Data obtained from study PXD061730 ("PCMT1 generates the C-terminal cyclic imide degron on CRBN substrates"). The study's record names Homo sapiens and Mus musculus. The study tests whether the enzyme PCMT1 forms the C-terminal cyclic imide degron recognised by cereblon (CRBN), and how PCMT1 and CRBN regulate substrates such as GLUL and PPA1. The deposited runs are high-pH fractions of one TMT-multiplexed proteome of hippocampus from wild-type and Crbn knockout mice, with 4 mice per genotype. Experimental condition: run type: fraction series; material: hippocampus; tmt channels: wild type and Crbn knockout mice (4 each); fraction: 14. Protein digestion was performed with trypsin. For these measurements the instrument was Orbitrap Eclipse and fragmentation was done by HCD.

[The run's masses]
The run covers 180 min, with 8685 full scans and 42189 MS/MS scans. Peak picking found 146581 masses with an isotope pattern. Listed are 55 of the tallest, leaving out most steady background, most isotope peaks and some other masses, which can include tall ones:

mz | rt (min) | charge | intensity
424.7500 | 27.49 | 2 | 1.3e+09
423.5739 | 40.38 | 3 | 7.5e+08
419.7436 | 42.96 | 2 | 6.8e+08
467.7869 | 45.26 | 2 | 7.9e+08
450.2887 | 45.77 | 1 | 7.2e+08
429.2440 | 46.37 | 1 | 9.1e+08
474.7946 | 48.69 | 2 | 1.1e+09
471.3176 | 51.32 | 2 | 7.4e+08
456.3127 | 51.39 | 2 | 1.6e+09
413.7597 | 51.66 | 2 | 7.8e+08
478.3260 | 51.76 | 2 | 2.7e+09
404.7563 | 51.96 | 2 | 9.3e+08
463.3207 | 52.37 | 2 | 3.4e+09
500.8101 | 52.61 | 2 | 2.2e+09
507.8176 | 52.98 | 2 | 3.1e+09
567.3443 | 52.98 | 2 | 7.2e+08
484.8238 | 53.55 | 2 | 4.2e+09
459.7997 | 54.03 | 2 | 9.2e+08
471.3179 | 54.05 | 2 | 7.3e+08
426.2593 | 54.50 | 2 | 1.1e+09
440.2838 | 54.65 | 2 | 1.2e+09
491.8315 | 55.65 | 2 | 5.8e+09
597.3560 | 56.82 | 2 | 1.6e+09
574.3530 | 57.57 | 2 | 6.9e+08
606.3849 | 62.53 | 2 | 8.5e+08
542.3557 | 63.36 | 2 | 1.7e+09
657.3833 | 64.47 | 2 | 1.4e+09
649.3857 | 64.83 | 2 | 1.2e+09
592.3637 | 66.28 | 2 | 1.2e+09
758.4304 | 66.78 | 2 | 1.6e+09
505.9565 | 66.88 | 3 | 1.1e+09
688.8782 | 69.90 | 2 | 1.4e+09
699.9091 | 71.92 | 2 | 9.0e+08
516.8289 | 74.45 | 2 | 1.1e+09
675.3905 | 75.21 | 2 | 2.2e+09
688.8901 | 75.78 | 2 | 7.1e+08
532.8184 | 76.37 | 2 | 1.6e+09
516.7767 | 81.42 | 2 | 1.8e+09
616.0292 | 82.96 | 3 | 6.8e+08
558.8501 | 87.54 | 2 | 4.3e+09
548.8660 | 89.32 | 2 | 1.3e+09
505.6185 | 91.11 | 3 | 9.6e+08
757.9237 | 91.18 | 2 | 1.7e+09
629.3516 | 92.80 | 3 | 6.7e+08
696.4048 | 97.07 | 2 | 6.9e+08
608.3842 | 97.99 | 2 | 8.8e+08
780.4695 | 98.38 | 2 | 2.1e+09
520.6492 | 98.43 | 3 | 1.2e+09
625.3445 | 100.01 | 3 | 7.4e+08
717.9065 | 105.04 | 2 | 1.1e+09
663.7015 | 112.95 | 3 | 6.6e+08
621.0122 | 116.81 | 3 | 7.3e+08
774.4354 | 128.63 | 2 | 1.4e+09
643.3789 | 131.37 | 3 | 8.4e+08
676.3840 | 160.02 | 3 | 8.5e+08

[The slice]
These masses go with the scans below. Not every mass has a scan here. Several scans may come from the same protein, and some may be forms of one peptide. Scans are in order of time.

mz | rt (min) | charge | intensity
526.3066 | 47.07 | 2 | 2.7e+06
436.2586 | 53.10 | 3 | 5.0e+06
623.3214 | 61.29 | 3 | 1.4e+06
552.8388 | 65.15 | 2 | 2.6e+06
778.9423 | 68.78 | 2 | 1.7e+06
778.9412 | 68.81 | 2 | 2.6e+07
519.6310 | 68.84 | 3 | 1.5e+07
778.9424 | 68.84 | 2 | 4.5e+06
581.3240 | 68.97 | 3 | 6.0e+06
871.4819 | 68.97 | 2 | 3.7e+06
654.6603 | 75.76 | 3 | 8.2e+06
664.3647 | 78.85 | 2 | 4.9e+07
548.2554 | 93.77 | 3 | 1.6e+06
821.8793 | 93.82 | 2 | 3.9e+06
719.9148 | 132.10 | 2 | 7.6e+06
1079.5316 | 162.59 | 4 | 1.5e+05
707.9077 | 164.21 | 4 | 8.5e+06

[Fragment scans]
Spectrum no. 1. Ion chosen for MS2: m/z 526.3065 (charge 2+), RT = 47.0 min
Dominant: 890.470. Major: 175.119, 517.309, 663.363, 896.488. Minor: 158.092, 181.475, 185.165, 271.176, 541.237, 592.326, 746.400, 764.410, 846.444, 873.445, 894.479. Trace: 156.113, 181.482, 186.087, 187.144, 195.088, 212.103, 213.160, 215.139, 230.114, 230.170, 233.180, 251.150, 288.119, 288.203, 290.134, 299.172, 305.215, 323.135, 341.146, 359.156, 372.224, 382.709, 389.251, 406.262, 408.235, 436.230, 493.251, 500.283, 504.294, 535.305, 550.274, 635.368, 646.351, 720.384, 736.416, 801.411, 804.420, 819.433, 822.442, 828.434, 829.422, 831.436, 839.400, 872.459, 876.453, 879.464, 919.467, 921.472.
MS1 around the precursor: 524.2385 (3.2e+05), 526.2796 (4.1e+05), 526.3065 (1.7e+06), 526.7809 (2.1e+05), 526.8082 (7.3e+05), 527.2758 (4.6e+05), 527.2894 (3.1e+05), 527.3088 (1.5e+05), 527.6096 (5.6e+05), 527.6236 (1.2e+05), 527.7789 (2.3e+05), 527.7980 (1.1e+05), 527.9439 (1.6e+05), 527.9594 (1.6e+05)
Peptide matches:
* (tmtpro)-TEGATLR [very high, 99%]
Protein: Endoribonuclease LACTB2 (Lactb2, Q99KR3)
Labelled peaks:
158.092	y1-NH3
175.119	y1
212.103	GAT-H2O internal
230.114	GAT internal
271.176	y2-NH3
288.203	y2
305.215	whole tag
359.156	EGAT internal
372.224	y3-NH3
389.251	y3
406.262	b1
500.283	y5-NH3
517.309	y5
535.305	b2
592.326	b3
635.368	a4
646.351	y6
663.363	b4
736.416	a5
746.400	b5-H2O
764.410	b5

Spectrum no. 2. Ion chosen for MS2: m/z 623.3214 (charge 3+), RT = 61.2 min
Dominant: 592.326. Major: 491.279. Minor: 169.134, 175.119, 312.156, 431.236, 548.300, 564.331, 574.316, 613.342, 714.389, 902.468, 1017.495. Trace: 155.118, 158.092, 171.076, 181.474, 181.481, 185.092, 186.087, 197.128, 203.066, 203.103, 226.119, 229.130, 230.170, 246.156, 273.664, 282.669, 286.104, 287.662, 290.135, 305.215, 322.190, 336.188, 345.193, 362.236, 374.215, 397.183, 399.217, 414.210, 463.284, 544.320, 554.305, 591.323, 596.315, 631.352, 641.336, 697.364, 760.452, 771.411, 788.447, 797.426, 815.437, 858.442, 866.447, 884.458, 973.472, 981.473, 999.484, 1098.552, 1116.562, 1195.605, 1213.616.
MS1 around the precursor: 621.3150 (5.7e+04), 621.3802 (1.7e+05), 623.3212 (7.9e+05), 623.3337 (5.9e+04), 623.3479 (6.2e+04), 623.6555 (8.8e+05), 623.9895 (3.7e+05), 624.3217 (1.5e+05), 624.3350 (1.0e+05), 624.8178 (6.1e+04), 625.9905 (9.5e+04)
Peptide matches:
* (tmtpro)-GETPVNSTM(ox)SIGQAR [very high, 99%]
Protein: Guanine nucleotide-binding protein G(I)/G(S)/G(O) subunit gamma-3 (Gng3, P63216)
Labelled peaks:
158.092	y1-NH3
169.134	PV-CO internal
175.119	y1
186.087	GQ internal
197.128	PV internal
229.130	y2-NH3
246.156	y2
305.215	whole tag
362.236	b1
374.215	y3
414.210	y4-NH3
431.236	y4
463.284	a2
491.279	b2
544.320	y5
564.331	a3
574.316	b3-H2O
592.326	b3
613.342	y6-H2O
631.352	y6
714.389	y7-CH4SO
760.452	a5
788.447	b5
815.437	y8-CH4SO
902.468	y9-CH4SO

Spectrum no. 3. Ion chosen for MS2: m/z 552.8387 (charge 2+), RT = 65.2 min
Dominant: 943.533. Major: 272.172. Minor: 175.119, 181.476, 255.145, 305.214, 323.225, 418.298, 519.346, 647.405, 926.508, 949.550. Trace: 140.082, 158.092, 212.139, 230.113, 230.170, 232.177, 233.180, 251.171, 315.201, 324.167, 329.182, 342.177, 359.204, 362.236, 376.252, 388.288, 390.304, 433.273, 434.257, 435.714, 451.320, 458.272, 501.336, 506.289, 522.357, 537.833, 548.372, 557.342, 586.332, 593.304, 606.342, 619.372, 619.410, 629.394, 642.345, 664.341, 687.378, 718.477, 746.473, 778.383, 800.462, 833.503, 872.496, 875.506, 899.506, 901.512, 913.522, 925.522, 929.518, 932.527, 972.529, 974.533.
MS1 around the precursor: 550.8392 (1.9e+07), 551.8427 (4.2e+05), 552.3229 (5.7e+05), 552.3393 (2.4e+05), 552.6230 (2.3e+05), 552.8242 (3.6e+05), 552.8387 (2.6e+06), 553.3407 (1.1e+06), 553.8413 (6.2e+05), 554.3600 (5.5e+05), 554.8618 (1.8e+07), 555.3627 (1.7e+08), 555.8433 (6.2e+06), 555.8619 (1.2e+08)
Peptide matches:
* (tmtpro)-LTQVSPR [very high, 99%]
Protein: Pre-mRNA-splicing factor CWC22 homolog (Cwc22, Q8C5N3)
Labelled peaks:
158.092	y1-NH3
175.119	y1
255.145	y2-NH3
272.172	y2
305.214	whole tag
329.182	TQV internal
342.177	y3-NH3
359.204	y3
390.304	a1
418.298	b1
458.272	y4
501.336	b2-H2O
519.346	b2
586.332	y5
619.410	a3
629.394	b3-H2O
647.405	b3
687.378	y6
718.477	a4
746.473	b4
833.503	b5

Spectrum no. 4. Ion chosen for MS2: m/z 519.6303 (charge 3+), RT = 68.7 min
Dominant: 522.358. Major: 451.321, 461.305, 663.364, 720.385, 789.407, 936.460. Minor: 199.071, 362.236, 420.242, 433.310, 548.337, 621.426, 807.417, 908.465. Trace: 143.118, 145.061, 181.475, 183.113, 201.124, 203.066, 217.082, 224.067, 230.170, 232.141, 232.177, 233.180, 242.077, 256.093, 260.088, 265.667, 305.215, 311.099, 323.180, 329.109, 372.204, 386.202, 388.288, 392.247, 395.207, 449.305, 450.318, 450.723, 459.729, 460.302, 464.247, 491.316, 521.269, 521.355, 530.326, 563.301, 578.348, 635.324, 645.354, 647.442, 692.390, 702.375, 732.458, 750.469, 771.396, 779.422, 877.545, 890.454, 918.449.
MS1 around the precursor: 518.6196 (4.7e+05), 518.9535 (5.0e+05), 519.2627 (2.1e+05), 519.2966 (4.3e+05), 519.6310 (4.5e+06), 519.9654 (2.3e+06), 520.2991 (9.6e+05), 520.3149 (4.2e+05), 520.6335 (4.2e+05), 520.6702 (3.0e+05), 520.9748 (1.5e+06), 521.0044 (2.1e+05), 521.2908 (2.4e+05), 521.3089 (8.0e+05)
Peptide matches:
* (tmtpro)-GVSDGSEVAK(tmtpro) [very high, 99%]
Protein: Adenosine 5'-monophosphoramidase HINT2 (Hint2, Q9D0S9)
Labelled peaks:
145.061	GS internal
199.071	SE-H2O internal
203.066	SD internal
217.082	SE internal
242.077	SDG-H2O internal
260.088	SDG internal
305.215	whole tag
362.236	b1
433.310	a2
451.321	y1
461.305	b2
522.358	y2
530.326	b3-H2O
548.337	b3
621.426	y3
645.354	b4-H2O
663.364	b4
692.390	a5
702.375	b5-H2O
720.385	b5
732.458	y4-H2O
750.469	y4
779.422	a6
789.407	b6-H2O
807.417	b6
908.465	a7
918.449	b7-H2O
936.460	b7

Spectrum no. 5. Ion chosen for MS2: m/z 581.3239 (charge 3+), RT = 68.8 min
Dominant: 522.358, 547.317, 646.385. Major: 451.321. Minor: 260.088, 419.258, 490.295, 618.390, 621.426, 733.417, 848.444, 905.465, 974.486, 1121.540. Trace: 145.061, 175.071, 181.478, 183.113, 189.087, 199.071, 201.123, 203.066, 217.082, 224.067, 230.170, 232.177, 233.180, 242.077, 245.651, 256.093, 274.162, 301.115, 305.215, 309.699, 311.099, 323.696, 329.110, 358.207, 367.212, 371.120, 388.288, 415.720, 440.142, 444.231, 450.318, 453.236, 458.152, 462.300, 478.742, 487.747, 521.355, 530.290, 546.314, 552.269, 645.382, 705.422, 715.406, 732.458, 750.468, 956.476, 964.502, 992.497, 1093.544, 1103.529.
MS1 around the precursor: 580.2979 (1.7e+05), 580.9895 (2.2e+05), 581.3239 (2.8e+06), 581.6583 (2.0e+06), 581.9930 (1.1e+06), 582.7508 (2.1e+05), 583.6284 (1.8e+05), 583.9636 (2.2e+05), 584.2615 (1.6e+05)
Against scan 4, the neutral mass is about 185.08 Da heavier. Recurring here: scan 4's y1, y2, y3 and y4. Shifted by that mass: that scan's b1 to 547.317 (b3 here), b2 to 646.385 (b4 here), b3 to 733.417 (b5 here), b4 to 848.444 (b6 here), b5 to 905.465 (b7 here).
Peptide matches:
* (tmtpro)-NAGVSDGSEVAK(tmtpro) [very high, 99%]
Protein: Adenosine 5'-monophosphoramidase HINT2 (Hint2, Q9D0S9)
Labelled peaks:
145.061	GS internal
175.071	SD-CO internal
189.087	SE-CO internal
199.071	SE-H2O internal
203.066	SD internal
217.082	SE internal
242.077	SDG-H2O internal
260.088	SDG internal
305.215	whole tag
419.258	b1
451.321	y1
462.300	a2
490.295	b2
522.358	y2
530.290	b3-NH3
547.317	b3
618.390	a4
621.426	y3
646.385	b4
705.422	a5
715.406	b5-H2O
732.458	y4-H2O
733.417	b5
750.468	y4
848.444	b6
905.465	b7
964.502	a8
974.486	b8-H2O
992.497	b8
1093.544	a9
1103.529	b9-H2O
1121.540	b9

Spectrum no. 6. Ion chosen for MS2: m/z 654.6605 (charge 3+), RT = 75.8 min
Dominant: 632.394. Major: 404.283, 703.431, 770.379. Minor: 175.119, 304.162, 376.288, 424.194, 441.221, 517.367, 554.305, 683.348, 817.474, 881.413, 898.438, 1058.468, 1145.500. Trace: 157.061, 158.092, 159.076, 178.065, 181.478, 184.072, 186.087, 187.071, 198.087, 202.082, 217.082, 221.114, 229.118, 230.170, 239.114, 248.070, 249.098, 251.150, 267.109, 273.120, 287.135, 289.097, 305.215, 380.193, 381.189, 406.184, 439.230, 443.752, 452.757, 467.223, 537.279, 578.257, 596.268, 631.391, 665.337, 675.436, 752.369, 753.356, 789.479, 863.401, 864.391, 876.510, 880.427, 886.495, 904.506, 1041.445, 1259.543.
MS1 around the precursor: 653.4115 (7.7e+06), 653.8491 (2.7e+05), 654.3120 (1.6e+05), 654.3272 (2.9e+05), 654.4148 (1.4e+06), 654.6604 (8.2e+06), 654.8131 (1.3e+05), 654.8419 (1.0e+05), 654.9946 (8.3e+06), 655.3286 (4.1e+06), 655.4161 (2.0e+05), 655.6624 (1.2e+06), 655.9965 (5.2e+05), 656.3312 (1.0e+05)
Peptide matches:
* (tmtpro)-VLDANSC(cam)QSELHER [very high, 99%]
Protein: Serine/threonine-protein kinase MARK2 (Mark2, Q05512)
Labelled peaks:
158.092	y1-NH3
159.076	DA-CO internal
175.119	y1
184.072	NS-H2O internal
186.087	AN internal
187.071	DA internal
202.082	NS internal
217.082	SE internal
221.114	y3(2+)
229.118	LD internal
239.114	HE-CO internal
248.070	SC(cam) internal
249.098	HE-H2O internal
251.150	LH internal
267.109	HE internal
273.120	ANS internal
287.135	y2-NH3
289.097	C(cam)Q internal
304.162	y2
305.215	whole tag
376.288	a1
380.193	ELH internal
404.283	b1
424.194	y3-NH3
441.221	y3
467.223	SELH internal
517.367	b2
537.279	y4-NH3
554.305	y4
632.394	b3
665.337	y5-H2O
675.436	a4
683.348	y5
703.431	b4
752.369	y6-H2O
753.356	y6-NH3
770.379	y6
789.479	a5
817.474	b5
876.510	a6
880.427	y7-H2O
881.413	y7-NH3
886.495	b6-H2O
898.438	y7
904.506	b6
1041.445	y8-NH3
1058.468	y8
1145.500	y9
1259.543	y10

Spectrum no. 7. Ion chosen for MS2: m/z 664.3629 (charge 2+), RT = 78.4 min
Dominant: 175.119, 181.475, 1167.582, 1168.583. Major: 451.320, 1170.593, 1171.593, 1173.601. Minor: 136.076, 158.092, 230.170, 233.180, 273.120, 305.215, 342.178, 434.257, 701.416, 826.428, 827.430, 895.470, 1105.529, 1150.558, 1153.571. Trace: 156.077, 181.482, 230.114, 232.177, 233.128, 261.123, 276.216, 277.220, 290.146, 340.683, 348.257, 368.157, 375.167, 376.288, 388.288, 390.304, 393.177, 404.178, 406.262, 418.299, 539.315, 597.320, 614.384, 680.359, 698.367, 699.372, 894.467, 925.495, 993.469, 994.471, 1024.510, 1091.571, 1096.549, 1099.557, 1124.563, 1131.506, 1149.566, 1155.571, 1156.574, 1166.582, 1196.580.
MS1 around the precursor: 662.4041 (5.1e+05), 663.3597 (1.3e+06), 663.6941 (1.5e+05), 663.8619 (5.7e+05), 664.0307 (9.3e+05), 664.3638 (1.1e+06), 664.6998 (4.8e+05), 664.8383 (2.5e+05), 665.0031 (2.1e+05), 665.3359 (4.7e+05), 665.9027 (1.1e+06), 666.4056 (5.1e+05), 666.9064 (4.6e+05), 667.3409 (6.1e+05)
Peptide matches:
* (tmtpro)-EYTQVIDR [very high, 99%]
Protein: Holliday junction recognition protein (Hjurp, Q6PG16)
Labelled peaks:
136.076	Y immonium
158.092	y1-NH3
175.119	y1
273.120	y2-NH3
290.146	y2
305.215	whole tag
375.167	YTQ-H2O internal
393.177	YTQ internal
406.262	a1
434.257	b1
597.320	b2
680.359	b3-H2O
698.367	b3
826.428	b4
894.467	y7
925.495	b5

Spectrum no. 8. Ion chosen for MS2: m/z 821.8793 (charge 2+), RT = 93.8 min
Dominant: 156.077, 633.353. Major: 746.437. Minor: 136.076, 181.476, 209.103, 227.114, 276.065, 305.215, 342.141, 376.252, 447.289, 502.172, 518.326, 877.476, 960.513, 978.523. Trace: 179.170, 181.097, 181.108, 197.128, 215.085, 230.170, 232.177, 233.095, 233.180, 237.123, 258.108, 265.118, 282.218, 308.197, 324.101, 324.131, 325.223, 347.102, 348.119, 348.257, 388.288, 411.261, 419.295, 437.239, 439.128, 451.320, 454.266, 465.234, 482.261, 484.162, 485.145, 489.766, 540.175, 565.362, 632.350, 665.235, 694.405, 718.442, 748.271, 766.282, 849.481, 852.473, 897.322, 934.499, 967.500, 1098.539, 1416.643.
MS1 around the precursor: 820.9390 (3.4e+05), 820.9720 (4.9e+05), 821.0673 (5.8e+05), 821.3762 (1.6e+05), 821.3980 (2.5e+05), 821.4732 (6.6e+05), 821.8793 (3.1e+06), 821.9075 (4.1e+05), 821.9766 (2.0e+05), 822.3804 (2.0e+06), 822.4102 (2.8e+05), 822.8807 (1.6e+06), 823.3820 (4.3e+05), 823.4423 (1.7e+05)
Peptide matches:
* (tmtpro)-AAADLMTYC(cam)DAH [very high, 99%]
Protein: Guanine nucleotide-binding protein G(I)/G(S)/G(O) subunit gamma-3 (Gng3, P63216)
Labelled peaks:
136.076	Y immonium
156.077	y1
209.103	y2-H2O
215.085	MT-H2O internal
227.114	y2
233.095	MT internal
237.123	TY-CO internal
258.108	AAD internal
265.118	TY internal
276.065	C(cam)D internal
305.215	whole tag
324.101	YC(cam) internal
324.131	y3-H2O
342.141	y3
347.102	C(cam)DA internal
348.257	a1
376.252	b1
419.295	a2
439.128	YC(cam)D internal
447.289	b2
484.162	y4-H2O
502.172	y4
518.326	b3
540.175	TYC(cam)D internal
633.353	b4
665.235	y5
718.442	a5
746.437	b5
748.271	y6-H2O
766.282	y6
849.481	a6
877.476	b6
897.322	y7
960.513	b7-H2O
978.523	b7
1416.643	b10

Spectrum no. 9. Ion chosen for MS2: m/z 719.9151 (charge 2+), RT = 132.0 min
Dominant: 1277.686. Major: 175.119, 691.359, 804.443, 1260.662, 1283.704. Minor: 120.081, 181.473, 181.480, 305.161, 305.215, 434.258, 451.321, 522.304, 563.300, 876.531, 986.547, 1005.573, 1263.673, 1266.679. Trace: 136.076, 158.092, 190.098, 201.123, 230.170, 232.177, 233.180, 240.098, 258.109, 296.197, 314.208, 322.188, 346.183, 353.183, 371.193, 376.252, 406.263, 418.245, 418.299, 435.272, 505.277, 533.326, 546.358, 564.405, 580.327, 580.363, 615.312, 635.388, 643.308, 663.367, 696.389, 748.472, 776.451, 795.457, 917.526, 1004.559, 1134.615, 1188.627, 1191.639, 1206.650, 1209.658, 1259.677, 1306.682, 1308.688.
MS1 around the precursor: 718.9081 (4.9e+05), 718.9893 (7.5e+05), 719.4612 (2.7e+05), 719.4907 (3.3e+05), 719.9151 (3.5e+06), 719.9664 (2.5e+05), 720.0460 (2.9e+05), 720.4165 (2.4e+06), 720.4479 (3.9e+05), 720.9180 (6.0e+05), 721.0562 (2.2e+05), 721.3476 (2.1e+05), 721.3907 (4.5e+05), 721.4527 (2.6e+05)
Peptide matches:
* (tmtpro)-EEQIISLFR [very high, 99%]
Protein: Endoribonuclease LACTB2 (Lactb2, Q99KR3)
Labelled peaks:
120.081	F immonium
158.092	y1-NH3
175.119	y1
201.123	IS internal
240.098	EQ-H2O internal
258.109	EQ internal
296.197	IIS-H2O internal
305.161	y2-NH3
305.215	whole tag
314.208	IIS internal
322.188	y2
353.183	EQI-H2O internal
371.193	EQI internal
406.263	a1
418.245	y3-NH3
434.258	b1
435.272	y3
505.277	y4-NH3
522.304	y4
563.300	b2
635.388	y5
663.367	a3
691.359	b3
748.472	y6
776.451	a4
804.443	b4
876.531	y7
917.526	b5
986.547	b6-H2O
1004.559	b6
1005.573	y8

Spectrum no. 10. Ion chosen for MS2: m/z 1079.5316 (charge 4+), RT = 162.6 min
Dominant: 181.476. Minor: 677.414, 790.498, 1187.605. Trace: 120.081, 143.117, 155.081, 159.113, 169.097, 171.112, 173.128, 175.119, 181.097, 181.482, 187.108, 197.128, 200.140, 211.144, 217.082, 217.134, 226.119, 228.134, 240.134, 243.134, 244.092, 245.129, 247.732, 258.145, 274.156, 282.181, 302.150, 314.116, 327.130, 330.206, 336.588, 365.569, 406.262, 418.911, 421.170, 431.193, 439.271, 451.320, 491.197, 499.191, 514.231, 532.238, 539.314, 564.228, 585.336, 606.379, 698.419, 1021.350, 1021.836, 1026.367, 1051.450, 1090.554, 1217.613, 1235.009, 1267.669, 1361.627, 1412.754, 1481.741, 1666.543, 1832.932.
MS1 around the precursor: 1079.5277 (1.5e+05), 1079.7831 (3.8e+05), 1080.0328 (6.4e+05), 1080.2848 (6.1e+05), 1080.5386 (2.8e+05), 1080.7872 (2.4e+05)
Peptide matches:
* (tmtpro)-TLSAISSSTDPTSYDGFGPFMP(ox)GFDIIPYNDLPALER via the M+3 peak [low, 50%]
* (tmtpro)-TLSAISSSTDPTSYDGFGPFM(ox)PGFDIIPYNDLPALER via the M+3 peak [very low, 25%]
* (tmtpro)-TLSAISSSTDP(ox)TSYDGFGPFMPGFDIIPYNDLPALER via the M+3 peak [very low, 5%]
Protein: Ornithine aminotransferase, mitochondrial (OAT, P04181, Homo sapiens)
Labelled peaks, taking the likeliest candidate:
120.081	F immonium
175.119	y1
282.181	LPA internal
302.150	FGP internal
406.262	b1
564.228	PTSYD internal
585.336	y5
606.379	b3
677.414	b4
698.419	y6
790.498	b5
1090.554	y9
1187.605	y10
1267.669	b10

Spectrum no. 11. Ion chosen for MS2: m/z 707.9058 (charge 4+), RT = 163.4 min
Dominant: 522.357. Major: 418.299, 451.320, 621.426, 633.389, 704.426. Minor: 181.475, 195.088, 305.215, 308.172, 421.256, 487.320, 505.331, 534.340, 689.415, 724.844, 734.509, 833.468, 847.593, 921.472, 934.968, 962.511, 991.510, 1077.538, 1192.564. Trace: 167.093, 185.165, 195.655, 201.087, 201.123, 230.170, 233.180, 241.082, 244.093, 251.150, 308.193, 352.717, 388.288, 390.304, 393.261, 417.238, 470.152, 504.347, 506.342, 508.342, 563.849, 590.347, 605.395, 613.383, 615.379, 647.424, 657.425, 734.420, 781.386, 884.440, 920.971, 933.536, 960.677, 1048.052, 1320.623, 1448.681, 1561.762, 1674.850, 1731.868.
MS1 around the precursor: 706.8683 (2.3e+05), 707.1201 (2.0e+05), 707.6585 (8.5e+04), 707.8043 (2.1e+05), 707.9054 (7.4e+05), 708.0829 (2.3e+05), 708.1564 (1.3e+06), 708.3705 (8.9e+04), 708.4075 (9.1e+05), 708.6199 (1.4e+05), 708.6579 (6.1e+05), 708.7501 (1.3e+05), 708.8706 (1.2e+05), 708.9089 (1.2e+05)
Peptide matches:
* (tmtpro)-ISQAEEDDQQLLGHLLLVAK(tmtpro) [very high, 99%]
Protein: Adenosine 5'-monophosphoramidase HINT2 (Hint2, Q9D0S9)
Labelled peaks:
167.093	GH-CO internal
195.088	GH internal
201.087	AE internal
244.093	DQ internal
251.150	HL internal
305.215	whole tag
308.172	LGH internal
390.304	a1
418.299	b1
421.256	LLGH internal
451.320	y1
487.320	b2-H2O
504.347	y2-H2O
505.331	b2
522.357	y2
605.395	a3
615.379	b3-H2O
621.426	y3
633.389	b3
704.426	b4
734.509	y4
833.468	b5
847.593	y5
934.968	b14(2+)
960.677	y6
962.511	b6
991.510	b15(2+)
1048.052	b16(2+)
1077.538	b7
1192.564	b8
1320.623	b9
1448.681	b10
1561.762	b11
1674.850	b12
1731.868	b13

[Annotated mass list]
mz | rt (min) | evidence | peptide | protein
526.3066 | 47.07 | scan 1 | (tmtpro)-TEGATLR | Lactb2
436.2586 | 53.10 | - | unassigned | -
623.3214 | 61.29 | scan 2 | (tmtpro)-GETPVNSTM(ox)SIGQAR | Gng3
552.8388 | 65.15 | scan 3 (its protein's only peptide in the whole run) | (tmtpro)-LTQVSPR | Cwc22 (rests on one peptide)
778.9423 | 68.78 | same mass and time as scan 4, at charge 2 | (tmtpro)-GVSDGSEVAK(tmtpro) | Hint2
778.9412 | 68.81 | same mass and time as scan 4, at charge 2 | (tmtpro)-GVSDGSEVAK(tmtpro) | Hint2
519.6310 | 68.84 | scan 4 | (tmtpro)-GVSDGSEVAK(tmtpro) | Hint2
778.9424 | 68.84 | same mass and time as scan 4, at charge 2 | (tmtpro)-GVSDGSEVAK(tmtpro) | Hint2
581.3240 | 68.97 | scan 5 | (tmtpro)-NAGVSDGSEVAK(tmtpro) | Hint2
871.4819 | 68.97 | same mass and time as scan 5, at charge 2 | (tmtpro)-NAGVSDGSEVAK(tmtpro) | Hint2
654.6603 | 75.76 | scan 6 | (tmtpro)-VLDANSC(cam)QSELHER | Mark2
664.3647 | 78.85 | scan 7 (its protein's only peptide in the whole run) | (tmtpro)-EYTQVIDR | Hjurp (rests on one peptide)
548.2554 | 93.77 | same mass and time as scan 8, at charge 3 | (tmtpro)-AAADLMTYC(cam)DAH | Gng3
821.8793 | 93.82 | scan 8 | (tmtpro)-AAADLMTYC(cam)DAH | Gng3
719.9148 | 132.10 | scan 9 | (tmtpro)-EEQIISLFR | Lactb2
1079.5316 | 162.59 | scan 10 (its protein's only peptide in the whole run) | (tmtpro)-TLSAISSSTDPTSYDGFGPFMP(ox)GFDIIPYNDLPALER via the M+3 peak (site uncertain) | OAT (rests on one peptide)
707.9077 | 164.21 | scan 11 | (tmtpro)-ISQAEEDDQQLLGHLLLVAK(tmtpro) | Hint2

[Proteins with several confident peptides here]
- Scans 1 and 9: 2 peptides of Endoribonuclease LACTB2 (Lactb2, Q99KR3). These scans cover residues 132-138 and 221-229 of its 288 residues.
- Scans 2 and 8: 2 peptides of Guanine nucleotide-binding protein G(I)/G(S)/G(O) subunit gamma-3 (Gng3, P63216). These scans cover residues 3-17 and 37-48 of its 75 residues.
- Scans 4, 5 and 11: 3 peptides of Adenosine 5'-monophosphoramidase HINT2 (Hint2, Q9D0S9). These scans cover residues 31-42 and 100-119 of its 163 residues.